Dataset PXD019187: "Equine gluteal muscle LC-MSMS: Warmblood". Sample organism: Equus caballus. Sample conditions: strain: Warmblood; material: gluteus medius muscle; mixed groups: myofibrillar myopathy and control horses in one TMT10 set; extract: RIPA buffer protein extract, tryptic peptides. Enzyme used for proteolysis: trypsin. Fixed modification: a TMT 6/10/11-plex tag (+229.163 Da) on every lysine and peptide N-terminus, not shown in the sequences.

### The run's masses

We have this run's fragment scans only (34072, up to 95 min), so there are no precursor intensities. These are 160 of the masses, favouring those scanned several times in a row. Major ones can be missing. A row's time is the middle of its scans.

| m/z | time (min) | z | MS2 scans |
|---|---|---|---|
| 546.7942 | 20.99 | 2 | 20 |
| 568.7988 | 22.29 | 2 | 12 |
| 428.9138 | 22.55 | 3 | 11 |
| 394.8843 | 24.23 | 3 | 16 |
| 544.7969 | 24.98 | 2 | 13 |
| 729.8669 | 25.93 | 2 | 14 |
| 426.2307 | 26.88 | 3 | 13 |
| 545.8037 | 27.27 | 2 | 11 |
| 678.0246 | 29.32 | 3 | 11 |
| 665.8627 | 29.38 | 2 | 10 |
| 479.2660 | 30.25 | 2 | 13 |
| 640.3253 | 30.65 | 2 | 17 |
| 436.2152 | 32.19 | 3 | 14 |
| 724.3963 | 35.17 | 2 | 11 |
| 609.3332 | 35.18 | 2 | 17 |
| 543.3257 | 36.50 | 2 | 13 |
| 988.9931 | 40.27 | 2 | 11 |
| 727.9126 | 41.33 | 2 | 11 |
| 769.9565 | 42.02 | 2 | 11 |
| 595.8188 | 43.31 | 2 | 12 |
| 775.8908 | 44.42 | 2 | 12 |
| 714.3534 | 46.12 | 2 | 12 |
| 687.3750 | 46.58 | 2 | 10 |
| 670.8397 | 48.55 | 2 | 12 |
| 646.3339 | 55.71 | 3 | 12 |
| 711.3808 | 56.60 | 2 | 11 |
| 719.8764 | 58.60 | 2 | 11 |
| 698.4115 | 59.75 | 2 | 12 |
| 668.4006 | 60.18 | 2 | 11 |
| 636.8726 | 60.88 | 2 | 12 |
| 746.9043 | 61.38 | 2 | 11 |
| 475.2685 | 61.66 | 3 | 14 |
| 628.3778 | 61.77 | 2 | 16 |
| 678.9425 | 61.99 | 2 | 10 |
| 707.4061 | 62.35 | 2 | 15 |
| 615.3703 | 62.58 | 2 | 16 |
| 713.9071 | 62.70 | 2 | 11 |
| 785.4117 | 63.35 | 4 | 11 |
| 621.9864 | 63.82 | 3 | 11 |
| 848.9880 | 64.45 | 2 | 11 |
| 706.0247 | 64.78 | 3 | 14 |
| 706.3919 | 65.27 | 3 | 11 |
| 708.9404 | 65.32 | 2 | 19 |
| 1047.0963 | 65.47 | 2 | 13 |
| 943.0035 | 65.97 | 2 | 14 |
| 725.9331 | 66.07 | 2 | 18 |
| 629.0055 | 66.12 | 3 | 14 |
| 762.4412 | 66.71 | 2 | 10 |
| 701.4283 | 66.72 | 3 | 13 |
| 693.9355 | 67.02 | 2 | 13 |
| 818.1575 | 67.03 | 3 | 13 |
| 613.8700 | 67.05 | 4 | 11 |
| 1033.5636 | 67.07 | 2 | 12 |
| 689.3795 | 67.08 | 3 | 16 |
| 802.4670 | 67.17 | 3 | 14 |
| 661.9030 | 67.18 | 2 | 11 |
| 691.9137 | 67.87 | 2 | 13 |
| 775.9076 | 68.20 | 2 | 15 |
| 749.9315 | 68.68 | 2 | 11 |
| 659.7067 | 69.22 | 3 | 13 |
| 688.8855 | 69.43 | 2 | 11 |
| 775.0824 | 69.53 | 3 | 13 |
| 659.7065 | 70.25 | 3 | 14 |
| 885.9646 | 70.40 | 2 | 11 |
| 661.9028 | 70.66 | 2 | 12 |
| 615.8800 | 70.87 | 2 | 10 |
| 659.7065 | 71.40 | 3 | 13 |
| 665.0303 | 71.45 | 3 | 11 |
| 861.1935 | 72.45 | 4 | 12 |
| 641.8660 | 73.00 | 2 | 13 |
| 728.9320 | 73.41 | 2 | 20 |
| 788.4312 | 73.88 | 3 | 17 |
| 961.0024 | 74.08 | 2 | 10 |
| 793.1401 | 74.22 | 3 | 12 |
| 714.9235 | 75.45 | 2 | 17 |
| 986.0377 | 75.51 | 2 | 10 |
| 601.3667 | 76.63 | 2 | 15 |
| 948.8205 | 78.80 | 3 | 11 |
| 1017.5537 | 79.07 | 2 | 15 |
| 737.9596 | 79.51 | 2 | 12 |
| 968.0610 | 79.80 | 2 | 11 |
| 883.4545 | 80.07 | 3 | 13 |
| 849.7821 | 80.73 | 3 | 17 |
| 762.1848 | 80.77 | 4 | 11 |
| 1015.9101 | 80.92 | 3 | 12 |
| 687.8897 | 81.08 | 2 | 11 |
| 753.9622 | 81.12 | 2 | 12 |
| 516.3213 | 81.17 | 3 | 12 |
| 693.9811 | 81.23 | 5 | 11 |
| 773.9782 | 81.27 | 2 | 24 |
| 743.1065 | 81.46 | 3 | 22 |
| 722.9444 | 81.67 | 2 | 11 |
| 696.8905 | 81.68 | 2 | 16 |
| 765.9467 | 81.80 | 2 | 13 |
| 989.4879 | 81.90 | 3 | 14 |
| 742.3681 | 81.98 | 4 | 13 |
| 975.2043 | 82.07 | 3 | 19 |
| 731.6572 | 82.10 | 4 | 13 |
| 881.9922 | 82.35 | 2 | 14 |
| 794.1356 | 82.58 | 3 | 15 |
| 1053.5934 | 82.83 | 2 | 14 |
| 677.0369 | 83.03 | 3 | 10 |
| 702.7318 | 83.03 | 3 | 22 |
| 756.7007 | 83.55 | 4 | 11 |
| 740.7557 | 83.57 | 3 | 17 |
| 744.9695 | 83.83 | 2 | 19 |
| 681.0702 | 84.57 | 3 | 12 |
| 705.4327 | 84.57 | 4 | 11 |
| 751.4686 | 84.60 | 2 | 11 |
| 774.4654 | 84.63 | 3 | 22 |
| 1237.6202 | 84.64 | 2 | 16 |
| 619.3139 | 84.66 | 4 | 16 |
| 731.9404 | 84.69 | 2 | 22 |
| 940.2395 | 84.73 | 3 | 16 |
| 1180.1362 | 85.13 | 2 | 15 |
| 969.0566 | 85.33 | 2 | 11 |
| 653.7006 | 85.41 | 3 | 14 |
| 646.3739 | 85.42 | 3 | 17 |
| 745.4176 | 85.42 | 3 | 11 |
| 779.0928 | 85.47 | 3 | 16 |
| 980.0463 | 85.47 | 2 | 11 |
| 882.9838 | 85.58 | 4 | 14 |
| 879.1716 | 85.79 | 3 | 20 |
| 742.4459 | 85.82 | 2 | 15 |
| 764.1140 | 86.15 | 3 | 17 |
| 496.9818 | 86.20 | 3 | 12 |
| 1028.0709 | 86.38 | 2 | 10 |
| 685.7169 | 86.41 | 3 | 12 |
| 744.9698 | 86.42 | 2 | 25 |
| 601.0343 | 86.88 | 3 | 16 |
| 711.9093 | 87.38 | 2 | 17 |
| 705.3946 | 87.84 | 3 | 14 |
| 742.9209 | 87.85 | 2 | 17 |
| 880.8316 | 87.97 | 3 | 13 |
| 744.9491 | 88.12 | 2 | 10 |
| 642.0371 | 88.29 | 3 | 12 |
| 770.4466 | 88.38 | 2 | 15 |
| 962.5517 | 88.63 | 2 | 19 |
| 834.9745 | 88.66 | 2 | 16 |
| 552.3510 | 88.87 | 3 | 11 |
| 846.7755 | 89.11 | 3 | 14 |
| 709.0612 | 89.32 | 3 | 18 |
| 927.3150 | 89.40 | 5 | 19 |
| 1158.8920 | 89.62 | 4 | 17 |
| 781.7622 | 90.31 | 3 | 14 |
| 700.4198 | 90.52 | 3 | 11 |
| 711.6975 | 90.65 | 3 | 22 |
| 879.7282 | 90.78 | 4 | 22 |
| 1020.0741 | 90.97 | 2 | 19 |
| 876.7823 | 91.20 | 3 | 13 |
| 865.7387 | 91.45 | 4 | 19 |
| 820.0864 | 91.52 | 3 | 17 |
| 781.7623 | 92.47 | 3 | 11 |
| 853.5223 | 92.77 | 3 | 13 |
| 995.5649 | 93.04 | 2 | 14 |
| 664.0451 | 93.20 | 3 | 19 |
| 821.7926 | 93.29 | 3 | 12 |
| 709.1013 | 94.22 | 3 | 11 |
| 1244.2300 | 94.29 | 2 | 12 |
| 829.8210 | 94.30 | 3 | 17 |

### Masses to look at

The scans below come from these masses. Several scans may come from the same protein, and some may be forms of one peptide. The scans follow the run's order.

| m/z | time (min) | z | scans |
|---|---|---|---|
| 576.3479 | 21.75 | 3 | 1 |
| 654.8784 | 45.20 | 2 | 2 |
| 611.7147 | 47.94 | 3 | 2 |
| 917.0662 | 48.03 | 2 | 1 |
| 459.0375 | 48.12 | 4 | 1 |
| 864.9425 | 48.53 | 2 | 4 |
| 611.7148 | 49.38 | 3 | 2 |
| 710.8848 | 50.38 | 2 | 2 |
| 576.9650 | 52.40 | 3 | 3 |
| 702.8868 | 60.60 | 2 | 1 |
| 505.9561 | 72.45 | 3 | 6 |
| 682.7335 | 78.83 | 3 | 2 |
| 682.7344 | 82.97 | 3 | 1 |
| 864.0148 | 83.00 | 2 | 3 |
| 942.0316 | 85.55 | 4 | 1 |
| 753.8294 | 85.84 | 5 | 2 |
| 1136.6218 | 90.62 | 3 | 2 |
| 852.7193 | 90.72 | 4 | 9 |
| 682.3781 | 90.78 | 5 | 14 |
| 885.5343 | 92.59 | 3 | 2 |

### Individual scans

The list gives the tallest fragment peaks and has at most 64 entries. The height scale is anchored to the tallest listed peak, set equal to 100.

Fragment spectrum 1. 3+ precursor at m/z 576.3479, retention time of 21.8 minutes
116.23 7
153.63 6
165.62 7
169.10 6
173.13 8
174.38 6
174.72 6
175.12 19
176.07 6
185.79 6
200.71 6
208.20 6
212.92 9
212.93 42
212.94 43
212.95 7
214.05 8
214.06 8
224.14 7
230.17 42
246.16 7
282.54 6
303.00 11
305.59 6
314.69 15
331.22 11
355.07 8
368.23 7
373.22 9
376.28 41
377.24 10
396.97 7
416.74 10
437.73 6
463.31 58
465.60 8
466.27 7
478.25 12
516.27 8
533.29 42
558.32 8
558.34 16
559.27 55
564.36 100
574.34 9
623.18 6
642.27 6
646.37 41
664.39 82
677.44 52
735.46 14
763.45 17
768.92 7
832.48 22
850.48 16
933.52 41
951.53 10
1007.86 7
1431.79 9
Assignment: FLSSVSTVLTSK
Match confidence: firm, 99%
Next best: nothing close
Source protein: Hemoglobin subunit alpha (HBA, P01958) (or a close relative)
Peaks accounted for:
116.23 7 unassigned
153.63 6 unassigned
165.62 7 unassigned
169.10 6 unassigned
173.13 8 unassigned
174.38 6 unassigned
174.72 6 unassigned
175.12 19 unassigned
176.07 6 unassigned
185.79 6 unassigned
200.71 6 unassigned
208.20 6 unassigned
212.92 9 unassigned
212.93 42 unassigned
212.94 43 unassigned
212.95 7 unassigned
214.05 8 unassigned
214.06 8 unassigned
224.14 7 unassigned
230.17 42 tag ion
246.16 7 unassigned
282.54 6 unassigned
303.00 11 unassigned
305.59 6 unassigned
314.69 15 unassigned
331.22 11 unassigned
355.07 8 unassigned
368.23 7 unassigned
373.22 9 unassigned
376.28 41 y1
377.24 10 b1
396.97 7 unassigned
416.74 10 unassigned
437.73 6 unassigned
463.31 58 y2
465.60 8 unassigned
466.27 7 unassigned
478.25 12 unassigned
516.27 8 unassigned
533.29 42 unassigned
558.32 8 unassigned
558.34 16 unassigned
559.27 55 unassigned
564.36 100 y3
574.34 9 unassigned
623.18 6 unassigned
642.27 6 unassigned
646.37 41 b4-18
664.39 82 b4
677.44 52 y4
735.46 14 a5
763.45 17 b5
768.92 7 unassigned
832.48 22 b6-18
850.48 16 b6
933.52 41 b7-18
951.53 10 b7
1007.86 7 unassigned
1431.79 9 unassigned

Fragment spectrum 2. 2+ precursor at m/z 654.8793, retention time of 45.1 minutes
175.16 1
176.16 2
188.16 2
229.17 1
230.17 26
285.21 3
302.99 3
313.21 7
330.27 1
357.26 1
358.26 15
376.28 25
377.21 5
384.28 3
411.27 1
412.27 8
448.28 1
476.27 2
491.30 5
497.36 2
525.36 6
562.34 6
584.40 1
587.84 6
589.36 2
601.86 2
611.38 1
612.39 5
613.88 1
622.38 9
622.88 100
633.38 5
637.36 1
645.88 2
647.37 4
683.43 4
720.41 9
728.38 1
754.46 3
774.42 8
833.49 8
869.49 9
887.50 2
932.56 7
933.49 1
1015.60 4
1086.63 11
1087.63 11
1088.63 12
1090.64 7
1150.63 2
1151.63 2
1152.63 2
Assignment: M[Oxidation]VLSAADK
Match confidence: firm, 99%
Next best: nothing close
Source protein: Hemoglobin subunit alpha (HBA, P01958) (or a close relative)
Peaks accounted for:
175.16 1 unassigned
176.16 2 unassigned
188.16 2 unassigned
229.17 1 unassigned
230.17 26 tag ion
285.21 3 unassigned
302.99 3 unassigned
313.21 7 unassigned
330.27 1 unassigned
357.26 1 unassigned
358.26 15 y1-18
376.28 25 y1
377.21 5 b1
384.28 3 unassigned
411.27 1 unassigned
412.27 8 b2-64
448.28 1 a2
476.27 2 b2
491.30 5 y2
497.36 2 unassigned
525.36 6 b3-64
562.34 6 y3
584.40 1 unassigned
587.84 6 unassigned
589.36 2 b3
601.86 2 unassigned
611.38 1 unassigned
612.39 5 b4-64
613.88 1 unassigned
622.38 9 unassigned
622.88 100 prec-64^2
633.38 5 y4
637.36 1 unassigned
645.88 2 prec-18^2
647.37 4 unassigned
683.43 4 b5-64
720.41 9 y5
728.38 1 unassigned
754.46 3 b6-64
774.42 8 unassigned
833.49 8 y6
869.49 9 b7-64
887.50 2 unassigned
932.56 7 y7
933.49 1 b7
1015.60 4 unassigned
1086.63 11 unassigned
1087.63 11 unassigned
1088.63 12 unassigned
1090.64 7 unassigned
1150.63 2 unassigned
1151.63 2 unassigned
1152.63 2 unassigned

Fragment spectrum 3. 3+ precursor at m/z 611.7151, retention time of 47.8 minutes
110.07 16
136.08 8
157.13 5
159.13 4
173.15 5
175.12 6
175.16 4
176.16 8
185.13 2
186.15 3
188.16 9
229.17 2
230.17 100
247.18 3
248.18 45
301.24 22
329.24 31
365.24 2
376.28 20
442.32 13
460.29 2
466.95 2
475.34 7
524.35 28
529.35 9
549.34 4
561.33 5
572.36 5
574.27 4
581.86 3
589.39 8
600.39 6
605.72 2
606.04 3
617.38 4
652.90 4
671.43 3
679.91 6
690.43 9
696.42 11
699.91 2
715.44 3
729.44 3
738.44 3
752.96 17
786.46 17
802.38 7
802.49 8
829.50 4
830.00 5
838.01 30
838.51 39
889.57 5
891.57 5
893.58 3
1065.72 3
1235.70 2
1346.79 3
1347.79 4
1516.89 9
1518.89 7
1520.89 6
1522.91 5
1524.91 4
Assignment: VLSAADKTNVK
Match confidence: firm, 99%
Next best: nothing close
Source protein: Hemoglobin subunit alpha (HBA, P01958) (or a close relative)
Peaks accounted for:
110.07 16 unassigned
136.08 8 unassigned
157.13 5 unassigned
159.13 4 unassigned
173.15 5 unassigned
175.12 6 unassigned
175.16 4 unassigned
176.16 8 unassigned
185.13 2 unassigned
186.15 3 unassigned
188.16 9 unassigned
229.17 2 unassigned
230.17 100 tag ion
247.18 3 unassigned
248.18 45 unassigned
301.24 22 a1
329.24 31 b1
365.24 2 unassigned
376.28 20 y1
442.32 13 b2
460.29 2 unassigned
466.95 2 unassigned
475.34 7 y2
524.35 28 y5^2
529.35 9 b3
549.34 4 unassigned
561.33 5 unassigned
572.36 5 b7^2
574.27 4 unassigned
581.86 3 y6^2
589.39 8 y3
600.39 6 b4
605.72 2 prec-18^3
606.04 3 prec-17^3
617.38 4 y7^2
652.90 4 y8^2
671.43 3 b5
679.91 6 b9^2
690.43 9 y4
696.42 11 y9^2
699.91 2 unassigned
715.44 3 unassigned
729.44 3 b10^2
738.44 3 unassigned
752.96 17 y10^2
786.46 17 b6
802.38 7 unassigned
802.49 8 unassigned
829.50 4 unassigned
830.00 5 unassigned
838.01 30 unassigned
838.51 39 unassigned
889.57 5 unassigned
891.57 5 unassigned
893.58 3 unassigned
1065.72 3 unassigned
1235.70 2 unassigned
1346.79 3 unassigned
1347.79 4 unassigned
1516.89 9 unassigned
1518.89 7 unassigned
1520.89 6 unassigned
1522.91 5 unassigned
1524.91 4 unassigned

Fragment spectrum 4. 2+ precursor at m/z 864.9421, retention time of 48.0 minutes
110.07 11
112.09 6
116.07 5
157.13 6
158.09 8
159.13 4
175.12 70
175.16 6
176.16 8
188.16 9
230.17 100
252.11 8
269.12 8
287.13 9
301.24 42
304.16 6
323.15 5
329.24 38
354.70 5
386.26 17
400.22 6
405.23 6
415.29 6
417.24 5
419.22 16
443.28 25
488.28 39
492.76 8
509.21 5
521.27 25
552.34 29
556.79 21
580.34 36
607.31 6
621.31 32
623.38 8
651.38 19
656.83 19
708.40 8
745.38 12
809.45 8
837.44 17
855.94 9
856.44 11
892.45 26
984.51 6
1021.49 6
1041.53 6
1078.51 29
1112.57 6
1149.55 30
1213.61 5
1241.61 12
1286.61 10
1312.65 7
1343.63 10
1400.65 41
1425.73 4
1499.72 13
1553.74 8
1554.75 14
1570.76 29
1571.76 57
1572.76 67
Assignment: VGGHAGEFGAEALER
Match confidence: firm, 99%
Next best: nothing close
Source protein: a variant or close relative of Hemoglobin subunit alpha (HBA, P01958)
Peaks accounted for:
110.07 11 imm. H
112.09 6 imm. R-17
116.07 5 unassigned
157.13 6 unassigned
158.09 8 y1-17
159.13 4 unassigned
175.12 70 y1
175.16 6 unassigned
176.16 8 unassigned
188.16 9 unassigned
230.17 100 tag ion
252.11 8 internal-GGH
269.12 8 unassigned
287.13 9 y2-17
301.24 42 a1
304.16 6 y2
323.15 5 internal-GGHA
329.24 38 b1
354.70 5 unassigned
386.26 17 b2
400.22 6 y3-17
405.23 6 unassigned
415.29 6 a3
417.24 5 y3
419.22 16 b7^2
443.28 25 b3
488.28 39 y4
492.76 8 b8^2
509.21 5 unassigned
521.27 25 b9^2
552.34 29 a4
556.79 21 b10^2
580.34 36 b4
607.31 6 unassigned
621.31 32 b11^2
623.38 8 a5
651.38 19 b5
656.83 19 b12^2
708.40 8 b6
745.38 12 y7
809.45 8 a7
837.44 17 b7
855.94 9 prec-18^2
856.44 11 prec-18^2 isotope
892.45 26 y8
984.51 6 b8
1021.49 6 y9
1041.53 6 b9
1078.51 29 y10
1112.57 6 b10
1149.55 30 y11
1213.61 5 a11
1241.61 12 b11
1286.61 10 y12
1312.65 7 b12
1343.63 10 y13
1400.65 41 y14
1425.73 4 b13
1499.72 13 unassigned
1553.74 8 unassigned
1554.75 14 unassigned
1570.76 29 unassigned
1571.76 57 unassigned
1572.76 67 unassigned

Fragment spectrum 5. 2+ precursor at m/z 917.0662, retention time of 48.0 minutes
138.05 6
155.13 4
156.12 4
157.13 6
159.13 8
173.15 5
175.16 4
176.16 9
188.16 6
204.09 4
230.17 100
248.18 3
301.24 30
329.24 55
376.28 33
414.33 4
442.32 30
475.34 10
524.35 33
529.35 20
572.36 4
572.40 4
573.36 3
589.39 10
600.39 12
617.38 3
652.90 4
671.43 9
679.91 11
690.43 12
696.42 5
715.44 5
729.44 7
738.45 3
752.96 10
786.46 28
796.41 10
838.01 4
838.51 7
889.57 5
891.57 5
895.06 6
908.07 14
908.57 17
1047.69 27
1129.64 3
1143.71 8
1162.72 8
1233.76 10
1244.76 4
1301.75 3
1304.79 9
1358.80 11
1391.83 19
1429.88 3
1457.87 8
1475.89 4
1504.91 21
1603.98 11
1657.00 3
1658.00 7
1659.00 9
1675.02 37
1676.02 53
Same neutral mass as scan 3, in a different charge state and at about the same time. The peaks in common include scan 3's y2, y3, y4, y5^2, y7^2, y8^2, y9^2 and y10^2.
Assignment: VLSAADKTNVK
Match confidence: firm, 99%
Next best: nothing close
Source protein: Hemoglobin subunit alpha (HBA, P01958) (or a close relative)
Peaks accounted for:
138.05 6 unassigned
155.13 4 unassigned
156.12 4 unassigned
157.13 6 unassigned
159.13 8 unassigned
173.15 5 unassigned
175.16 4 unassigned
176.16 9 unassigned
188.16 6 unassigned
204.09 4 unassigned
230.17 100 tag ion
248.18 3 unassigned
301.24 30 a1
329.24 55 b1
376.28 33 y1
414.33 4 a2
442.32 30 b2
475.34 10 y2
524.35 33 y5^2
529.35 20 b3
572.36 4 b7^2
572.40 4 a4
573.36 3 internal-KTN
589.39 10 y3
600.39 12 b4
617.38 3 y7^2
652.90 4 y8^2
671.43 9 b5
679.91 11 b9^2
690.43 12 y4
696.42 5 y9^2
715.44 5 unassigned
729.44 7 b10^2
738.45 3 unassigned
752.96 10 y10^2
786.46 28 b6
796.41 10 unassigned
838.01 4 unassigned
838.51 7 unassigned
889.57 5 unassigned
891.57 5 unassigned
895.06 6 unassigned
908.07 14 prec-18^2
908.57 17 prec-17^2
1047.69 27 y5
1129.64 3 unassigned
1143.71 8 b7
1162.72 8 y6
1233.76 10 y7
1244.76 4 b8
1301.75 3 unassigned
1304.79 9 y8
1358.80 11 b9
1391.83 19 y9
1429.88 3 a10
1457.87 8 b10
1475.89 4 unassigned
1504.91 21 y10
1603.98 11 unassigned
1657.00 3 unassigned
1658.00 7 unassigned
1659.00 9 unassigned
1675.02 37 unassigned
1676.02 53 unassigned

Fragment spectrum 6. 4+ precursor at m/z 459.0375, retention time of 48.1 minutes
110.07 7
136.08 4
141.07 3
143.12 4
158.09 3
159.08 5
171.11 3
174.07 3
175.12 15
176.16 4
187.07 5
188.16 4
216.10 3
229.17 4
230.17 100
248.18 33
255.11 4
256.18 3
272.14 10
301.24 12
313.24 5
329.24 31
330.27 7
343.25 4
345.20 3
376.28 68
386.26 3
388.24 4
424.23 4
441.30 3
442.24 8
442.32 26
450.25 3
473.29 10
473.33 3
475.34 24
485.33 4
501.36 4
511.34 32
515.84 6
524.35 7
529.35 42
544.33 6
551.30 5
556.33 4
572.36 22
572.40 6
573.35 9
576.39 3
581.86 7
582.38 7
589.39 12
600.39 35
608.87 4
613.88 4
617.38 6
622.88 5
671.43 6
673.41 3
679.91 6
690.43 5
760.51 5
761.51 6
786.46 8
Same neutral mass as scan 3, in a different charge state and at about the same time. Shared peaks include that scan's b9^2, y1, y2, y3, y4, y5^2, y6^2 and y7^2.
Assignment: VLSAADKTNVK
Match confidence: firm, 99%
Next best: nothing close
Source protein: Hemoglobin subunit alpha (HBA, P01958) (or a close relative)
Peaks accounted for:
110.07 7 unassigned
136.08 4 unassigned
141.07 3 internal-SA-18
143.12 4 unassigned
158.09 3 unassigned
159.08 5 internal-SA
171.11 3 unassigned
174.07 3 unassigned
175.12 15 unassigned
176.16 4 unassigned
187.07 5 internal-AD
188.16 4 unassigned
216.10 3 internal-TN
229.17 4 unassigned
230.17 100 tag ion
248.18 33 unassigned
255.11 4 unassigned
256.18 3 unassigned
272.14 10 unassigned
301.24 12 a1
313.24 5 unassigned
329.24 31 b1
330.27 7 unassigned
343.25 4 unassigned
345.20 3 unassigned
376.28 68 y1
386.26 3 unassigned
388.24 4 unassigned
424.23 4 unassigned
441.30 3 unassigned
442.24 8 unassigned
442.32 26 b2
450.25 3 unassigned
473.29 10 internal-DK
473.33 3 unassigned
475.34 24 y2
485.33 4 unassigned
501.36 4 a3
511.34 32 b3-18
515.84 6 y5-17^2
524.35 7 y5^2
529.35 42 b3
544.33 6 internal-ADK
551.30 5 unassigned
556.33 4 unassigned
572.36 22 b7^2
572.40 6 a4
573.35 9 y6-17^2
576.39 3 unassigned
581.86 7 y6^2
582.38 7 b4-18
589.39 12 y3
600.39 35 b4
608.87 4 y7-17^2
613.88 4 b8-18^2
617.38 6 y7^2
622.88 5 b8^2
671.43 6 b5
673.41 3 y4-17
679.91 6 b9^2
690.43 5 y4
760.51 5 unassigned
761.51 6 unassigned
786.46 8 b6

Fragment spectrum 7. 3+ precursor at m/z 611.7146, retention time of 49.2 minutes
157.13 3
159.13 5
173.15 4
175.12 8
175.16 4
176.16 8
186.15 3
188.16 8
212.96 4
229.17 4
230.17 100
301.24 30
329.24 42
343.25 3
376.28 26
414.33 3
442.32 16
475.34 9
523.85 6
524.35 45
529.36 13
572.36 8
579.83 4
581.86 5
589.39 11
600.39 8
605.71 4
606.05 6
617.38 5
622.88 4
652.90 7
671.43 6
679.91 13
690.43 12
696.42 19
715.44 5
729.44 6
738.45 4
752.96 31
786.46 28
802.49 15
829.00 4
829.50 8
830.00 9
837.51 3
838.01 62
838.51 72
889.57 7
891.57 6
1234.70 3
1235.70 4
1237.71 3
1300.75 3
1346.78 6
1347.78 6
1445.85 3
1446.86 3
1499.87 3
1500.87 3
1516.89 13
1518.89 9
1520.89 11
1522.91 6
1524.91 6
The same neutral mass as scan 6, in a different charge state. Shared peaks include that scan's b9^2, y1, y2, y3, y4, y5^2, y6^2 and y7^2.
Assignment: VLSAADKTNVK
Match confidence: firm, 99%
Next best: nothing close
Source protein: Hemoglobin subunit alpha (HBA, P01958) (or a close relative)
Peaks accounted for:
157.13 3 unassigned
159.13 5 unassigned
173.15 4 unassigned
175.12 8 unassigned
175.16 4 unassigned
176.16 8 unassigned
186.15 3 unassigned
188.16 8 unassigned
212.96 4 unassigned
229.17 4 unassigned
230.17 100 tag ion
301.24 30 a1
329.24 42 b1
343.25 3 unassigned
376.28 26 y1
414.33 3 a2
442.32 16 b2
475.34 9 y2
523.85 6 unassigned
524.35 45 y5^2
529.36 13 b3
572.36 8 b7^2
579.83 4 unassigned
581.86 5 y6^2
589.39 11 y3
600.39 8 b4
605.71 4 prec-18^3
606.05 6 prec-17^3
617.38 5 y7^2
622.88 4 b8^2
652.90 7 y8^2
671.43 6 b5
679.91 13 b9^2
690.43 12 y4
696.42 19 y9^2
715.44 5 unassigned
729.44 6 b10^2
738.45 4 unassigned
752.96 31 y10^2
786.46 28 b6
802.49 15 unassigned
829.00 4 unassigned
829.50 8 unassigned
830.00 9 unassigned
837.51 3 unassigned
838.01 62 unassigned
838.51 72 unassigned
889.57 7 unassigned
891.57 6 unassigned
1234.70 3 unassigned
1235.70 4 unassigned
1237.71 3 unassigned
1300.75 3 unassigned
1346.78 6 unassigned
1347.78 6 unassigned
1445.85 3 unassigned
1446.86 3 unassigned
1499.87 3 unassigned
1500.87 3 unassigned
1516.89 13 unassigned
1518.89 9 unassigned
1520.89 11 unassigned
1522.91 6 unassigned
1524.91 6 unassigned

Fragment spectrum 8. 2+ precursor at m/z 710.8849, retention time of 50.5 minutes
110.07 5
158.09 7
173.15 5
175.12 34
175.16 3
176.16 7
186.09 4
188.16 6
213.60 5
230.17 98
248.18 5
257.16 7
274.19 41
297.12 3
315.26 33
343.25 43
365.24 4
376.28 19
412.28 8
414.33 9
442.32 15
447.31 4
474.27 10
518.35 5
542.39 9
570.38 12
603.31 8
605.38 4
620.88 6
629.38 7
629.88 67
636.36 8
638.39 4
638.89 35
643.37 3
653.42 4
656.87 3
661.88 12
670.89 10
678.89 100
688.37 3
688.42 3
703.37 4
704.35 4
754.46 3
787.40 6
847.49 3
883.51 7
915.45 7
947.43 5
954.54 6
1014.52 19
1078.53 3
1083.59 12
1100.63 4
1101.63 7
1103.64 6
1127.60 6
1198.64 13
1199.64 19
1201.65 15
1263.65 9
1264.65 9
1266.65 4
Assignment: IVQM[Oxidation]TEAEVR
Match confidence: firm, 99%
Next best: nothing close
Source protein: a variant or close relative of Serine/threonine-protein phosphatase (PPP1CA, F6R8R0)
Peaks accounted for:
110.07 5 unassigned
158.09 7 y1-17
173.15 5 unassigned
175.12 34 y1
175.16 3 unassigned
176.16 7 unassigned
186.09 4 unassigned
188.16 6 unassigned
213.60 5 unassigned
230.17 98 tag ion
248.18 5 unassigned
257.16 7 y2-17
274.19 41 y2
297.12 3 unassigned
315.26 33 a1
343.25 43 b1
365.24 4 unassigned
376.28 19 unassigned
412.28 8 unassigned
414.33 9 a2
442.32 15 b2
447.31 4 unassigned
474.27 10 y4
518.35 5 unassigned
542.39 9 a3
570.38 12 b3
603.31 8 y5
605.38 4 unassigned
620.88 6 unassigned
629.38 7 unassigned
629.88 67 unassigned
636.36 8 unassigned
638.39 4 unassigned
638.89 35 unassigned
643.37 3 unassigned
653.42 4 b4-64
656.87 3 unassigned
661.88 12 unassigned
670.89 10 unassigned
678.89 100 prec-64^2
688.37 3 unassigned
688.42 3 unassigned
703.37 4 unassigned
704.35 4 y6
754.46 3 b5-64
787.40 6 y7-64
847.49 3 unassigned
883.51 7 b6-64
915.45 7 y8-64
947.43 5 unassigned
954.54 6 b7-64
1014.52 19 y9-64
1078.53 3 unassigned
1083.59 12 b8-64
1100.63 4 unassigned
1101.63 7 unassigned
1103.64 6 unassigned
1127.60 6 unassigned
1198.64 13 unassigned
1199.64 19 unassigned
1201.65 15 unassigned
1263.65 9 unassigned
1264.65 9 unassigned
1266.65 4 unassigned

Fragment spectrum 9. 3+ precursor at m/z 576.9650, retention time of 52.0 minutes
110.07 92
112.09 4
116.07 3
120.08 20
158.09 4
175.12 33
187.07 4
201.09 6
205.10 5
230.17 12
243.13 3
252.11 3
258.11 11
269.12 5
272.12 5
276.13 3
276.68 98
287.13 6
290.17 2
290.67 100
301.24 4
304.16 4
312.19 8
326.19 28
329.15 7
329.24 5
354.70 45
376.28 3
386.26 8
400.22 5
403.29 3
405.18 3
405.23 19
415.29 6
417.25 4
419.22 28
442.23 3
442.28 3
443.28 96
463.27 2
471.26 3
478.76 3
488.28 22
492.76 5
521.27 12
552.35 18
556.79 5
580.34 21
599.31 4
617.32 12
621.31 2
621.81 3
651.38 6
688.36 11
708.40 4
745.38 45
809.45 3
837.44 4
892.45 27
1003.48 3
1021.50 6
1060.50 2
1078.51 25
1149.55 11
The same neutral mass as scan 4, at another charge, but 4 min later. Recurring here: that scan's y2, y3, y4, y7, y8, y9, y10 and y11.
Assignment: VGGHAGEFGAEALER
Match confidence: firm, 99%
Next best: nothing close
Source protein: a variant or close relative of Hemoglobin subunit alpha (HBA, P01958)
Peaks accounted for:
110.07 92 imm. H
112.09 4 imm. R-17
116.07 3 unassigned
120.08 20 imm. F
158.09 4 y1-17
175.12 33 y1
187.07 4 internal-GE
201.09 6 internal-AE
205.10 5 internal-FG
230.17 12 tag ion
243.13 3 internal-LE
252.11 3 internal-GGH
258.11 11 internal-AGE
269.12 5 unassigned
272.12 5 internal-AEA
276.13 3 internal-FGA
276.68 98 unassigned
287.13 6 y2-17
290.17 2 unassigned
290.67 100 b4^2
301.24 4 a1
304.16 4 y2
312.19 8 unassigned
326.19 28 b5^2
329.15 7 internal-GAEA
329.24 5 b1
354.70 45 b6^2
376.28 3 unassigned
386.26 8 b2
400.22 5 y3-17
403.29 3 unassigned
405.18 3 internal-AGEF
405.23 19 unassigned
415.29 6 a3
417.25 4 y3
419.22 28 b7^2
442.23 3 unassigned
442.28 3 unassigned
443.28 96 b3
463.27 2 unassigned
471.26 3 y4-17
478.76 3 unassigned
488.28 22 y4
492.76 5 b8^2
521.27 12 b9^2
552.35 18 a4
556.79 5 b10^2
580.34 21 b4
599.31 4 y5-18
617.32 12 y5
621.31 2 b11^2
621.81 3 b11^2 isotope
651.38 6 b5
688.36 11 y6
708.40 4 b6
745.38 45 y7
809.45 3 a7
837.44 4 b7
892.45 27 y8
1003.48 3 y9-18
1021.50 6 y9
1060.50 2 y10-18
1078.51 25 y10
1149.55 11 y11

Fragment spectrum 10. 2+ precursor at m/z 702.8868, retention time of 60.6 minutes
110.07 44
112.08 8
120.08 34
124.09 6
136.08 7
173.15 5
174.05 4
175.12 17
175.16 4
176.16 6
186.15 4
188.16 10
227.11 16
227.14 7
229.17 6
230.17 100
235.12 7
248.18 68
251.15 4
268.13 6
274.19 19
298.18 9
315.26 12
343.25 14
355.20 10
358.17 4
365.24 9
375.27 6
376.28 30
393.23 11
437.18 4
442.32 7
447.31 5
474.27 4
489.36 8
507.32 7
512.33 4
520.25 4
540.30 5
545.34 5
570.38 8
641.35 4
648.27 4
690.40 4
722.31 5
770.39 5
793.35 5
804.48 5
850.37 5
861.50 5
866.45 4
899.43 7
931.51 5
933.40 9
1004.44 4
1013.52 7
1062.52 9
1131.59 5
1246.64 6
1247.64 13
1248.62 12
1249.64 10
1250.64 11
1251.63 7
Compared with scan 8, the neutral mass is about 16.00 Da lighter. The peaks in common include scan 8's b1, b2, b3, y1, y2 and y4.
Assignment: IVQMTEAEVR
Match confidence: good, 90%
Next best: nothing close
Source protein: a variant or close relative of Serine/threonine-protein phosphatase (PPP1CA, F6R8R0)
Peaks accounted for:
110.07 44 unassigned
112.08 8 unassigned
120.08 34 unassigned
124.09 6 unassigned
136.08 7 unassigned
173.15 5 unassigned
174.05 4 unassigned
175.12 17 y1
175.16 4 unassigned
176.16 6 unassigned
186.15 4 unassigned
188.16 10 unassigned
227.11 16 unassigned
227.14 7 unassigned
229.17 6 unassigned
230.17 100 tag ion
235.12 7 unassigned
248.18 68 unassigned
251.15 4 unassigned
268.13 6 unassigned
274.19 19 y2
298.18 9 unassigned
315.26 12 a1
343.25 14 b1
355.20 10 unassigned
358.17 4 unassigned
365.24 9 unassigned
375.27 6 unassigned
376.28 30 unassigned
393.23 11 unassigned
437.18 4 unassigned
442.32 7 b2
447.31 5 unassigned
474.27 4 y4
489.36 8 unassigned
507.32 7 unassigned
512.33 4 unassigned
520.25 4 unassigned
540.30 5 unassigned
545.34 5 unassigned
570.38 8 b3
641.35 4 unassigned
648.27 4 unassigned
690.40 4 unassigned
722.31 5 unassigned
770.39 5 unassigned
793.35 5 unassigned
804.48 5 unassigned
850.37 5 unassigned
861.50 5 unassigned
866.45 4 unassigned
899.43 7 unassigned
931.51 5 b6
933.40 9 unassigned
1004.44 4 unassigned
1013.52 7 unassigned
1062.52 9 y9
1131.59 5 b8
1246.64 6 unassigned
1247.64 13 unassigned
1248.62 12 unassigned
1249.64 10 unassigned
1250.64 11 unassigned
1251.63 7 unassigned
Probable co-eluting peptide: YFTEEMK/2 at m/z 703.37, with y1 376.28, y2 507.32, b2 540.30, b3 641.35, b4 770.39, y5 866.45, b5 899.43, y6 1013.52

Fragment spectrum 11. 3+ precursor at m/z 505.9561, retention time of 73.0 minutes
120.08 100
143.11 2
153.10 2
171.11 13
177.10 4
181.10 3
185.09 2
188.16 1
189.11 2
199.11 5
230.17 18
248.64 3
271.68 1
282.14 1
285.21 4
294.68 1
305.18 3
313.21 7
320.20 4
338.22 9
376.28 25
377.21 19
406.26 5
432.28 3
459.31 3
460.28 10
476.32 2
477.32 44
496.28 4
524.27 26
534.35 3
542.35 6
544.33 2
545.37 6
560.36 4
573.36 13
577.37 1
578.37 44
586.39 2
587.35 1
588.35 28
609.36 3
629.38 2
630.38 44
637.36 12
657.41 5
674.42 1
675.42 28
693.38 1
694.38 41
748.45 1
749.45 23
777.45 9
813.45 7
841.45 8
Assignment: M[Oxidation]FLGFPTTK
Match confidence: firm, 99%
Next best: nothing close
Source protein: Hemoglobin subunit alpha (HBA, P01958) (or a close relative)
Peaks accounted for:
120.08 100 imm. F
143.11 2 unassigned
153.10 2 unassigned
171.11 13 internal-LG
177.10 4 unassigned
181.10 3 internal-PT-18
185.09 2 unassigned
188.16 1 unassigned
189.11 2 unassigned
199.11 5 internal-PT
230.17 18 tag ion
248.64 3 unassigned
271.68 1 unassigned
282.14 1 unassigned
285.21 4 unassigned
294.68 1 unassigned
305.18 3 unassigned
313.21 7 unassigned
320.20 4 unassigned
338.22 9 y4^2
376.28 25 y1
377.21 19 b1
406.26 5 unassigned
432.28 3 unassigned
459.31 3 y2-18
460.28 10 b2-64
476.32 2 unassigned
477.32 44 y2
496.28 4 a2
524.27 26 b2
534.35 3 unassigned
542.35 6 unassigned
544.33 2 unassigned
545.37 6 unassigned
560.36 4 y3-18
573.36 13 b3-64
577.37 1 unassigned
578.37 44 y3
586.39 2 unassigned
587.35 1 unassigned
588.35 28 unassigned
609.36 3 a3
629.38 2 unassigned
630.38 44 b4-64
637.36 12 b3
657.41 5 y4-18
674.42 1 unassigned
675.42 28 y4
693.38 1 unassigned
694.38 41 b4
748.45 1 unassigned
749.45 23 unassigned
777.45 9 b5-64
813.45 7 a5
841.45 8 b5

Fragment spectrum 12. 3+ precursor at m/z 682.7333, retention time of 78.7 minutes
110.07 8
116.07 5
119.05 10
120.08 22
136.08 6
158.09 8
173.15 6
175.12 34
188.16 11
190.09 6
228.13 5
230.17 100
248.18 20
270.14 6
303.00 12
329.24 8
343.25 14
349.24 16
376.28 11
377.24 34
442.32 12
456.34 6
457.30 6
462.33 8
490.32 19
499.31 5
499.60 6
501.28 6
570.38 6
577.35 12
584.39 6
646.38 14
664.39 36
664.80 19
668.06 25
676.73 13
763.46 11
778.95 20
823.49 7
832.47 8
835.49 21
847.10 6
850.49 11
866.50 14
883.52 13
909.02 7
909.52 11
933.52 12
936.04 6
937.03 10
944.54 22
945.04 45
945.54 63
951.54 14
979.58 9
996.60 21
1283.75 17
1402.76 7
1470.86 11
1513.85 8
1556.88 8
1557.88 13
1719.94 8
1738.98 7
Against scan 1, the neutral mass is about 319.16 Da heavier. Shared peaks include that scan's b1, b4, b5, b6 and b7. Shifted by that mass: that scan's y3 to 883.52 (y5 here), y4 to 996.60 (y6 here).
Assignment: FLSSVSTVLTSKYR
Match confidence: firm, 99%
Next best: nothing close
Source protein: Hemoglobin subunit alpha (HBA, P01958) (or a close relative)
Peaks accounted for:
110.07 8 unassigned
116.07 5 unassigned
119.05 10 unassigned
120.08 22 imm. F
136.08 6 imm. Y
158.09 8 y1-17
173.15 6 unassigned
175.12 34 y1
188.16 11 unassigned
190.09 6 unassigned
228.13 5 unassigned
230.17 100 tag ion
248.18 20 unassigned
270.14 6 unassigned
303.00 12 unassigned
329.24 8 unassigned
343.25 14 unassigned
349.24 16 a1
376.28 11 unassigned
377.24 34 b1
442.32 12 unassigned
456.34 6 unassigned
457.30 6 unassigned
462.33 8 a2
490.32 19 b2
499.31 5 unassigned
499.60 6 unassigned
501.28 6 unassigned
570.38 6 unassigned
577.35 12 b3
584.39 6 unassigned
646.38 14 b4-18
664.39 36 b4
664.80 19 unassigned
668.06 25 unassigned
676.73 13 prec-18^3
763.46 11 b5
778.95 20 y12^2
823.49 7 unassigned
832.47 8 b6-18
835.49 21 y13^2
847.10 6 unassigned
850.49 11 b6
866.50 14 y5-17
883.52 13 y5
909.02 7 unassigned
909.52 11 unassigned
933.52 12 b7-18
936.04 6 unassigned
937.03 10 unassigned
944.54 22 unassigned
945.04 45 unassigned
945.54 63 unassigned
951.54 14 b7
979.58 9 y6-17
996.60 21 y6
1283.75 17 y9
1402.76 7 unassigned
1470.86 11 unassigned
1513.85 8 unassigned
1556.88 8 y12
1557.88 13 y12 isotope
1719.94 8 unassigned
1738.98 7 unassigned

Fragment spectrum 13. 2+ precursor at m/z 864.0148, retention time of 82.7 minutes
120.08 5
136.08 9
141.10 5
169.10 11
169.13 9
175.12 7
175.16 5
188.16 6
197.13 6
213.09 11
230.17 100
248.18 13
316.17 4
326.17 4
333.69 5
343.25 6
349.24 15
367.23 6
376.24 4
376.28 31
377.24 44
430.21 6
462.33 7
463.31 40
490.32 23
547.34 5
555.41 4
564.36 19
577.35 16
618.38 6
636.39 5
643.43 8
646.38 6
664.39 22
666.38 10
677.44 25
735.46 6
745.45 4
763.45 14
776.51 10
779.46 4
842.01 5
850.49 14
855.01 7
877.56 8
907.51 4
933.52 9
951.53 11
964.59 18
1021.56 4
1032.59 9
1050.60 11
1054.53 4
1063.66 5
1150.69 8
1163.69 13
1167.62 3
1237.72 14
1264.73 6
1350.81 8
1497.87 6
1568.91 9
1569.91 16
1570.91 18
Same neutral mass as scan 1, at another charge, but 61 min later. Shared peaks include scan 1's b4, b5, b6, b7, y1, y2, y3 and y4.
Assignment: FLSSVSTVLTSK
Match confidence: firm, 99%
Next best: nothing close
Source protein: Hemoglobin subunit alpha (HBA, P01958) (or a close relative)
Peaks accounted for:
120.08 5 imm. F
136.08 9 unassigned
141.10 5 unassigned
169.10 11 unassigned
169.13 9 unassigned
175.12 7 unassigned
175.16 5 unassigned
188.16 6 unassigned
197.13 6 unassigned
213.09 11 unassigned
230.17 100 tag ion
248.18 13 unassigned
316.17 4 unassigned
326.17 4 unassigned
333.69 5 unassigned
343.25 6 unassigned
349.24 15 a1
367.23 6 unassigned
376.24 4 unassigned
376.28 31 y1
377.24 44 b1
430.21 6 unassigned
462.33 7 a2
463.31 40 y2
490.32 23 b2
547.34 5 unassigned
555.41 4 unassigned
564.36 19 y3
577.35 16 b3
618.38 6 unassigned
636.39 5 a4
643.43 8 unassigned
646.38 6 b4-18
664.39 22 b4
666.38 10 unassigned
677.44 25 y4
735.46 6 a5
745.45 4 b5-18
763.45 14 b5
776.51 10 y5
779.46 4 unassigned
842.01 5 unassigned
850.49 14 b6
855.01 7 prec-18^2
877.56 8 y6
907.51 4 unassigned
933.52 9 b7-18
951.53 11 b7
964.59 18 y7
1021.56 4 unassigned
1032.59 9 b8-18
1050.60 11 b8
1054.53 4 unassigned
1063.66 5 y8
1150.69 8 y9
1163.69 13 b9
1167.62 3 unassigned
1237.72 14 y10
1264.73 6 b10
1350.81 8 y11
1497.87 6 unassigned
1568.91 9 unassigned
1569.91 16 unassigned
1570.91 18 unassigned

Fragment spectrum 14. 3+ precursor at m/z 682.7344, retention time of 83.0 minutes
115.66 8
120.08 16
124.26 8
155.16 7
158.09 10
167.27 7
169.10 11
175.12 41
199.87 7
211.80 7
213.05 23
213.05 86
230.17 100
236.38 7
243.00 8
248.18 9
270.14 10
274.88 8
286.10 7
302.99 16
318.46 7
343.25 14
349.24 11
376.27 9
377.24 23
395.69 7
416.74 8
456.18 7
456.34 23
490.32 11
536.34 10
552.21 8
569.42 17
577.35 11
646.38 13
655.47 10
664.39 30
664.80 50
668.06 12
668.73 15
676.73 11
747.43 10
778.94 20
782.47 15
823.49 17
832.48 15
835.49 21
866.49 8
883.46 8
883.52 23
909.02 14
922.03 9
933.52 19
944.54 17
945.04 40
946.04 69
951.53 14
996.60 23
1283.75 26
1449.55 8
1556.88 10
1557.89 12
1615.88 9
Same precursor as scan 12, but 4 min later. Shared peaks include scan 12's b7, y1, y5, y6, y9, y12, y12^2 and y13^2.
Assignment: FLSSVSTVLTSKYR
Match confidence: firm, 99%
Next best: nothing close
Source protein: Hemoglobin subunit alpha (HBA, P01958) (or a close relative)
Peaks accounted for:
115.66 8 unassigned
120.08 16 imm. F
124.26 8 unassigned
155.16 7 unassigned
158.09 10 y1-17
167.27 7 unassigned
169.10 11 unassigned
175.12 41 y1
199.87 7 unassigned
211.80 7 unassigned
213.05 23 unassigned
213.05 86 unassigned
230.17 100 tag ion
236.38 7 unassigned
243.00 8 unassigned
248.18 9 unassigned
270.14 10 unassigned
274.88 8 unassigned
286.10 7 unassigned
302.99 16 unassigned
318.46 7 unassigned
343.25 14 unassigned
349.24 11 a1
376.27 9 unassigned
377.24 23 b1
395.69 7 unassigned
416.74 8 unassigned
456.18 7 unassigned
456.34 23 unassigned
490.32 11 b2
536.34 10 unassigned
552.21 8 unassigned
569.42 17 unassigned
577.35 11 b3
646.38 13 b4-18
655.47 10 unassigned
664.39 30 b4
664.80 50 unassigned
668.06 12 unassigned
668.73 15 unassigned
676.73 11 prec-18^3
747.43 10 unassigned
778.94 20 y12^2
782.47 15 y4
823.49 17 unassigned
832.48 15 b6-18
835.49 21 y13^2
866.49 8 y5-17
883.46 8 unassigned
883.52 23 y5
909.02 14 unassigned
922.03 9 unassigned
933.52 19 b7-18
944.54 17 unassigned
945.04 40 unassigned
946.04 69 unassigned
951.53 14 b7
996.60 23 y6
1283.75 26 y9
1449.55 8 unassigned
1556.88 10 y12
1557.89 12 y12 isotope
1615.88 9 unassigned

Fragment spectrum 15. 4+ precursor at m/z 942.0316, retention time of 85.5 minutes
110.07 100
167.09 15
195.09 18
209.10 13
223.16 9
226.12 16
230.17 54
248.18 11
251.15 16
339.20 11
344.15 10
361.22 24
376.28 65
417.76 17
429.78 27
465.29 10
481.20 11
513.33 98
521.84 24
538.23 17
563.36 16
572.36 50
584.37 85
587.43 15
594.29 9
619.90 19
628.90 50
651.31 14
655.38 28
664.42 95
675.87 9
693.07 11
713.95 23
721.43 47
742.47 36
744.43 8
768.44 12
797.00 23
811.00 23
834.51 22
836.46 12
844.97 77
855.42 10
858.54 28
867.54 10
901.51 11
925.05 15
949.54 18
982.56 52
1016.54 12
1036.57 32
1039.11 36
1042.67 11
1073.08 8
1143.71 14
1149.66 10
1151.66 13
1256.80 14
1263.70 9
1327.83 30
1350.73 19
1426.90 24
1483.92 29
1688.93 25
Assignment: KVGDALTLAVGHLDDLPGALSNLSDLHAHK
Match confidence: firm, 99%
Next best: nothing close
Source protein: Hemoglobin subunit alpha (HBA, P01958) (or a close relative)
Peaks accounted for:
110.07 100 imm. H
167.09 15 internal-GH-28
195.09 18 internal-GH
209.10 13 internal-HA
223.16 9 internal-HL-28
226.12 16 internal-PGA
230.17 54 tag ion
248.18 11 unassigned
251.15 16 internal-HL
339.20 11 internal-LPGA
344.15 10 internal-LDD
361.22 24 y4^2
376.28 65 y1
417.76 17 y5^2
429.78 27 b4^2
465.29 10 b5^2
481.20 11 internal-HLDD
513.33 98 y2
521.84 24 b6^2
538.23 17 unassigned
563.36 16 b7-18^2
572.36 50 b7^2
584.37 85 y3
587.43 15 b1
594.29 9 unassigned
619.90 19 b8-18^2
628.90 50 b8^2
651.31 14 unassigned
655.38 28 b15^3
664.42 95 b9^2
675.87 9 y10^2
693.07 11 b16^3
713.95 23 b10^2
721.43 47 y4
742.47 36 b11^2
744.43 8 b18^3
768.44 12 unassigned
797.00 23 unassigned
811.00 23 b12^2
834.51 22 y5
836.46 12 y14-17^2
844.97 77 y14^2
855.42 10 unassigned
858.54 28 b4
867.54 10 b13^2
901.51 11 y15^2
925.05 15 b14^2
949.54 18 y6
982.56 52 b15^2
1016.54 12 y17^2
1036.57 32 y7
1039.11 36 b16^2
1042.67 11 b6
1073.08 8 y18^2
1143.71 14 b7
1149.66 10 y8
1151.66 13 b19^2
1256.80 14 b8
1263.70 9 y9
1327.83 30 b9
1350.73 19 y10
1426.90 24 b10
1483.92 29 b11
1688.93 25 y14

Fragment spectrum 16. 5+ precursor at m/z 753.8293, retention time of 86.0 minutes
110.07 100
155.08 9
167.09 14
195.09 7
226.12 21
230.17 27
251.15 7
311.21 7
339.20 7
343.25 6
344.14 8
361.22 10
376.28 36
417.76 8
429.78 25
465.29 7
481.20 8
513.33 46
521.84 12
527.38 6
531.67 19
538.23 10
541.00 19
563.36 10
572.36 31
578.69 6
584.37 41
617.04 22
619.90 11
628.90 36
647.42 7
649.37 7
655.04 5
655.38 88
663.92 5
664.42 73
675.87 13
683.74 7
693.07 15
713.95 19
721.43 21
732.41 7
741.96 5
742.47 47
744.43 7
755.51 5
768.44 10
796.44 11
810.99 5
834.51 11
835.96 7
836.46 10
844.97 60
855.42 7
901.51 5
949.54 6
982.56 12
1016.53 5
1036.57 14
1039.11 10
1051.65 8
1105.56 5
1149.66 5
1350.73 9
Same neutral mass as scan 15, at another charge and at about the same time. The peaks in common include that scan's y6, y7, y8, y10, y10^2, y14^2, y15^2 and y17^2.
Assignment: KVGDALTLAVGHLDDLPGALSNLSDLHAHK
Match confidence: firm, 99%
Next best: nothing close
Source protein: Hemoglobin subunit alpha (HBA, P01958) (or a close relative)
Peaks accounted for:
110.07 100 imm. H
155.08 9 internal-PG
167.09 14 internal-GH-28
195.09 7 internal-GH
226.12 21 internal-PGA
230.17 27 tag ion
251.15 7 internal-HL
311.21 7 unassigned
339.20 7 internal-LPGA
343.25 6 unassigned
344.14 8 internal-LDD
361.22 10 y4^2
376.28 36 y1
417.76 8 y5^2
429.78 25 b4^2
465.29 7 b5^2
481.20 8 internal-HLDD
513.33 46 y2
521.84 12 b6^2
527.38 6 unassigned
531.67 19 unassigned
538.23 10 unassigned
541.00 19 b12^3
563.36 10 b7-18^2
572.36 31 b7^2
578.69 6 b13^3
584.37 41 y3
617.04 22 b14^3
619.90 11 b8-18^2
628.90 36 b8^2
647.42 7 unassigned
649.37 7 unassigned
655.04 5 unassigned
655.38 88 b15^3
663.92 5 unassigned
664.42 73 b9^2
675.87 13 y10^2
683.74 7 unassigned
693.07 15 b16^3
713.95 19 b10^2
721.43 21 y4
732.41 7 y11^2
741.96 5 unassigned
742.47 47 b11^2
744.43 7 b18^3
755.51 5 unassigned
768.44 10 unassigned
796.44 11 y13^2
810.99 5 b12^2
834.51 11 y5
835.96 7 y14-18^2
836.46 10 y14-17^2
844.97 60 y14^2
855.42 7 unassigned
901.51 5 y15^2
949.54 6 y6
982.56 12 b15^2
1016.53 5 y17^2
1036.57 14 y7
1039.11 10 b16^2
1051.65 8 unassigned
1105.56 5 unassigned
1149.66 5 y8
1350.73 9 y10

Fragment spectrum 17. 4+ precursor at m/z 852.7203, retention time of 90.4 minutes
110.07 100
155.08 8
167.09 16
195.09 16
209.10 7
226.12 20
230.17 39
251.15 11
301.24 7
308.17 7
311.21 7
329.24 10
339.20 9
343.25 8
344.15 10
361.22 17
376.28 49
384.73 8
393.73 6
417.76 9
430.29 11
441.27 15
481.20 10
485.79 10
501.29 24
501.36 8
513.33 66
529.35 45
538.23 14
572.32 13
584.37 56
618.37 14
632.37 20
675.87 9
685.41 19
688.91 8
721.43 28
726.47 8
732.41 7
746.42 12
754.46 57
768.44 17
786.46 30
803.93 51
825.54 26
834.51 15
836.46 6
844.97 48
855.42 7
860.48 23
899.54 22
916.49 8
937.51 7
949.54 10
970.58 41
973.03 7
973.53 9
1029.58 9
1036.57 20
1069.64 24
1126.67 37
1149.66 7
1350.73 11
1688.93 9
Compared with scan 15, this peptide measures about 357.25 Da lighter. The peaks in common include scan 15's y5^2, y6, y7, y8, y10, y10^2, y14 and y14^2. Moved by the same mass: that scan's b4 to 501.29 (b3 here), b6 to 685.41 (b5 here), b7 to 786.46 (b6 here), b8 to 899.54 (b7 here), b9 to 970.58 (b8 here).
Assignment: VGDALTLAVGHLDDLPGALSNLSDLHAHK
Match confidence: firm, 99%
Next best: nothing close
Source protein: Hemoglobin subunit alpha (HBA, P01958) (or a close relative)
Peaks accounted for:
110.07 100 imm. H
155.08 8 internal-PG
167.09 16 internal-GH-28
195.09 16 internal-GH
209.10 7 internal-HA
226.12 20 internal-PGA
230.17 39 tag ion
251.15 11 internal-HL
301.24 7 a1
308.17 7 internal-GHL
311.21 7 unassigned
329.24 10 b1
339.20 9 internal-LPGA
343.25 8 unassigned
344.15 10 internal-LDD
361.22 17 y4^2
376.28 49 y1
384.73 8 unassigned
393.73 6 unassigned
417.76 9 y5^2
430.29 11 unassigned
441.27 15 unassigned
481.20 10 internal-HLDD
485.79 10 unassigned
501.29 24 b3
501.36 8 unassigned
513.33 66 y2
529.35 45 unassigned
538.23 14 unassigned
572.32 13 b4
584.37 56 y3
618.37 14 unassigned
632.37 20 b11^2
675.87 9 y10^2
685.41 19 b5
688.91 8 b12^2
721.43 28 y4
726.47 8 unassigned
732.41 7 y11^2
746.42 12 b13^2
754.46 57 unassigned
768.44 17 b6-18
786.46 30 b6
803.93 51 b14^2
825.54 26 unassigned
834.51 15 y5
836.46 6 y14-17^2
844.97 48 y14^2
855.42 7 unassigned
860.48 23 b15^2
899.54 22 b7
916.49 8 unassigned
937.51 7 b17^2
949.54 10 y6
970.58 41 b8
973.03 7 b18^2
973.53 9 b18^2 isotope
1029.58 9 b19^2
1036.57 20 y7
1069.64 24 b9
1126.67 37 b10
1149.66 7 y8
1350.73 11 y10
1688.93 9 y14

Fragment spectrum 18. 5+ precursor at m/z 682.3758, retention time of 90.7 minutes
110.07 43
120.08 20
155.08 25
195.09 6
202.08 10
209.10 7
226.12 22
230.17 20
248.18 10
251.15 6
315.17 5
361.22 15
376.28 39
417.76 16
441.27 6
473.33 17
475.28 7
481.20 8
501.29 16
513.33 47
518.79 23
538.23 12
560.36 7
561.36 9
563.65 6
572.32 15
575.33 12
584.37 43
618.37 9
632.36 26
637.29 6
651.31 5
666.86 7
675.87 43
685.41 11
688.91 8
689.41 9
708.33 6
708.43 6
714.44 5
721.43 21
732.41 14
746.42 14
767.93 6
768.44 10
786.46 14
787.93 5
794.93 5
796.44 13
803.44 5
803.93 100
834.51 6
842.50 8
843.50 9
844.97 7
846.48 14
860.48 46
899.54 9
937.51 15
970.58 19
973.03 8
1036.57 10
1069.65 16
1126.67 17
Same neutral mass as scan 17, at another charge and at about the same time. Shared peaks include that scan's y4, y4^2, y5, y5^2, y7, y10^2, y11^2 and y14^2.
Assignment: VGDALTLAVGHLDDLPGALSNLSDLHAHK
Match confidence: firm, 99%
Next best: nothing close
Source protein: Hemoglobin subunit alpha (HBA, P01958) (or a close relative)
Peaks accounted for:
110.07 43 imm. H
120.08 20 unassigned
155.08 25 internal-PG
195.09 6 internal-GH
202.08 10 internal-SN
209.10 7 internal-HA
226.12 22 internal-PGA
230.17 20 tag ion
248.18 10 unassigned
251.15 6 internal-HL
315.17 5 internal-LSN
361.22 15 y4^2
376.28 39 y1
417.76 16 y5^2
441.27 6 unassigned
473.33 17 unassigned
475.28 7 y6^2
481.20 8 internal-HLDD
501.29 16 b3
513.33 47 y2
518.79 23 y7^2
538.23 12 unassigned
560.36 7 unassigned
561.36 9 unassigned
563.65 6 y14^3
572.32 15 b4
575.33 12 y8^2
584.37 43 y3
618.37 9 unassigned
632.36 26 unassigned
637.29 6 unassigned
651.31 5 unassigned
666.86 7 y10-18^2
675.87 43 y10^2
685.41 11 b5
688.91 8 b12^2
689.41 9 b12^2 isotope
708.33 6 unassigned
708.43 6 unassigned
714.44 5 unassigned
721.43 21 y4
732.41 14 y11^2
746.42 14 b13^2
767.93 6 y12^2
768.44 10 b6-18
786.46 14 b6
787.93 5 y13-17^2
794.93 5 b14-18^2
796.44 13 y13^2
803.44 5 unassigned
803.93 100 b14^2
834.51 6 y5
842.50 8 unassigned
843.50 9 unassigned
844.97 7 y14^2
846.48 14 unassigned
860.48 46 b15^2
899.54 9 b7
937.51 15 b17^2
970.58 19 b8
973.03 8 b18^2
1036.57 10 y7
1069.65 16 b9
1126.67 17 b10

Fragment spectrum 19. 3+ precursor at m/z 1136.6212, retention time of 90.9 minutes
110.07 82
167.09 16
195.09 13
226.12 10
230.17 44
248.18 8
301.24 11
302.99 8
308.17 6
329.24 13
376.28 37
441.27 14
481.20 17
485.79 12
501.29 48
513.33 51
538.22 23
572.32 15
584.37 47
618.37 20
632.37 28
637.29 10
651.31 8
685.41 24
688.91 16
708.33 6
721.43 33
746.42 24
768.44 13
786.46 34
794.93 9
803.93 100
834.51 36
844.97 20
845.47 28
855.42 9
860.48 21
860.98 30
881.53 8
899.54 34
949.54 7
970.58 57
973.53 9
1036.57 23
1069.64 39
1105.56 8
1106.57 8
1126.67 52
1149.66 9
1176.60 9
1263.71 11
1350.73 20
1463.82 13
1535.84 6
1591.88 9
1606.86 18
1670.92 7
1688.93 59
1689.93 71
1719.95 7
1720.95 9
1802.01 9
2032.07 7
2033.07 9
Same neutral mass as scan 18, in a different charge state and at about the same time. The peaks in common include scan 18's b15^2, y1, y2, y3, y4, y5, y7 and y14^2.
Assignment: VGDALTLAVGHLDDLPGALSNLSDLHAHK
Match confidence: firm, 99%
Next best: nothing close
Source protein: Hemoglobin subunit alpha (HBA, P01958) (or a close relative)
Peaks accounted for:
110.07 82 imm. H
167.09 16 internal-GH-28
195.09 13 internal-GH
226.12 10 internal-PGA
230.17 44 tag ion
248.18 8 unassigned
301.24 11 a1
302.99 8 unassigned
308.17 6 internal-GHL
329.24 13 b1
376.28 37 y1
441.27 14 unassigned
481.20 17 internal-HLDD
485.79 12 unassigned
501.29 48 b3
513.33 51 y2
538.22 23 unassigned
572.32 15 b4
584.37 47 y3
618.37 20 unassigned
632.37 28 b11^2
637.29 10 unassigned
651.31 8 unassigned
685.41 24 b5
688.91 16 b12^2
708.33 6 unassigned
721.43 33 y4
746.42 24 b13^2
768.44 13 b6-18
786.46 34 b6
794.93 9 b14-18^2
803.93 100 b14^2
834.51 36 y5
844.97 20 y14^2
845.47 28 y14^2 isotope
855.42 9 unassigned
860.48 21 b15^2
860.98 30 b15^2 isotope
881.53 8 b7-18
899.54 34 b7
949.54 7 y6
970.58 57 b8
973.53 9 unassigned
1036.57 23 y7
1069.64 39 b9
1105.56 8 unassigned
1106.57 8 unassigned
1126.67 52 b10
1149.66 9 y8
1176.60 9 unassigned
1263.71 11 unassigned
1350.73 20 y10
1463.82 13 y11
1535.84 6 unassigned
1591.88 9 y13
1606.86 18 b14
1670.92 7 y14-18
1688.93 59 y14
1689.93 71 y14 isotope
1719.95 7 b15
1720.95 9 b15 isotope
1802.01 9 y15
2032.07 7 y17
2033.07 9 y17 isotope

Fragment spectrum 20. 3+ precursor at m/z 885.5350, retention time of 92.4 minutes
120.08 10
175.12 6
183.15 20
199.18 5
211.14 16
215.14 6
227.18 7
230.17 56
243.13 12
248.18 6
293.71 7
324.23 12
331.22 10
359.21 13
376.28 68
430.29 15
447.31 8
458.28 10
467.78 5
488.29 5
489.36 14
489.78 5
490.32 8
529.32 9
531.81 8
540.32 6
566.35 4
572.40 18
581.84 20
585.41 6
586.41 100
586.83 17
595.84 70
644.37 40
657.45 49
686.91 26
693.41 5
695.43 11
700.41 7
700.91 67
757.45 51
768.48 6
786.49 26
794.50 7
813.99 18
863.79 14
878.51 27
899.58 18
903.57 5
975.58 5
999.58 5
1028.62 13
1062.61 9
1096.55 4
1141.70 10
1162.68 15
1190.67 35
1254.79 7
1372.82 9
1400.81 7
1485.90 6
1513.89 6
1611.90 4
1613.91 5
Assignment: SREIFLSQPILLELEAPLK
Match confidence: firm, 99%
Next best: nothing close
Source protein: Serine/threonine-protein phosphatase (PPP1CA, F6R8R0)
Peaks accounted for:
120.08 10 imm. F
175.12 6 unassigned
183.15 20 internal-PI-28
199.18 5 internal-IL-28
211.14 16 internal-PI
215.14 6 internal-EI-28
227.18 7 internal-IL
230.17 56 tag ion
243.13 12 internal-EI
248.18 6 unassigned
293.71 7 y3^2
324.23 12 internal-PIL
331.22 10 unassigned
359.21 13 unassigned
376.28 68 y1
430.29 15 unassigned
447.31 8 unassigned
458.28 10 unassigned
467.78 5 unassigned
488.29 5 b6^2
489.36 14 y2
489.78 5 unassigned
490.32 8 unassigned
529.32 9 unassigned
531.81 8 b7^2
540.32 6 unassigned
566.35 4 internal-PILLE
572.40 18 unassigned
581.84 20 unassigned
585.41 6 unassigned
586.41 100 y3
586.83 17 b8-18^2
595.84 70 b8^2
644.37 40 b9^2
657.45 49 y4
686.91 26 unassigned
693.41 5 unassigned
695.43 11 unassigned
700.41 7 unassigned
700.91 67 b10^2
757.45 51 b11^2
768.48 6 y5-18
786.49 26 y5
794.50 7 unassigned
813.99 18 b12^2
863.79 14 unassigned
878.51 27 b13^2
899.58 18 y6
903.57 5 unassigned
975.58 5 b6
999.58 5 b15^2
1028.62 13 y7
1062.61 9 b7
1096.55 4 unassigned
1141.70 10 y8
1162.68 15 a8
1190.67 35 b8
1254.79 7 y9
1372.82 9 a10
1400.81 7 b10
1485.90 6 a11
1513.89 6 b11
1611.90 4 unassigned
1613.91 5 unassigned

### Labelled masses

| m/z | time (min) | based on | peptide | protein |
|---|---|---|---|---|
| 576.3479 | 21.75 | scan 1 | FLSSVSTVLTSK | HBA (or a close relative) |
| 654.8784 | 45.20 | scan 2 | M[Oxidation]VLSAADK | HBA (or a close relative) |
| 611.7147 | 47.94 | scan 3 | VLSAADKTNVK | HBA (or a close relative) |
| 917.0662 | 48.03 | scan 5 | VLSAADKTNVK | HBA (or a close relative) |
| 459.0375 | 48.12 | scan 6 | VLSAADKTNVK | HBA (or a close relative) |
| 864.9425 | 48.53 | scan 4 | VGGHAGEFGAEALER | a variant or close relative of HBA |
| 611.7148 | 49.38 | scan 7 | VLSAADKTNVK | HBA (or a close relative) |
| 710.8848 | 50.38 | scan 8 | IVQM[Oxidation]TEAEVR | a variant or close relative of PPP1CA |
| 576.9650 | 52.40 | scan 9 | VGGHAGEFGAEALER | a variant or close relative of HBA |
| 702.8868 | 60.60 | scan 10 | IVQMTEAEVR | a variant or close relative of PPP1CA |
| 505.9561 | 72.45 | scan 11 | M[Oxidation]FLGFPTTK | HBA (or a close relative) |
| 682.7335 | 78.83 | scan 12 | FLSSVSTVLTSKYR | HBA (or a close relative) |
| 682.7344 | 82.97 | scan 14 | FLSSVSTVLTSKYR | HBA (or a close relative) |
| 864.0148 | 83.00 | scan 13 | FLSSVSTVLTSK | HBA (or a close relative) |
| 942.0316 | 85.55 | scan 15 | KVGDALTLAVGHLDDLPGALSNLSDLHAHK | HBA (or a close relative) |
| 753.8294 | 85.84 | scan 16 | KVGDALTLAVGHLDDLPGALSNLSDLHAHK | HBA (or a close relative) |
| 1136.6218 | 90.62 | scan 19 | VGDALTLAVGHLDDLPGALSNLSDLHAHK | HBA (or a close relative) |
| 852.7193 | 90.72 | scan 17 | VGDALTLAVGHLDDLPGALSNLSDLHAHK | HBA (or a close relative) |
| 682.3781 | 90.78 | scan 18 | VGDALTLAVGHLDDLPGALSNLSDLHAHK | HBA (or a close relative) |
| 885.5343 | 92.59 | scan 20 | SREIFLSQPILLELEAPLK | PPP1CA |

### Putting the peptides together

- Scans 1, 2, 3, 4, 5, 6, 7, 9, 11, 12, 13, 14, 15, 16, 17, 18 and 19: 8 peptides of Hemoglobin subunit alpha (HBA, P01958) or of its close relatives.
- Scans 8, 10 and 20: 2 peptides of Serine/threonine-protein phosphatase (PPP1CA, F6R8R0) or of its close relatives.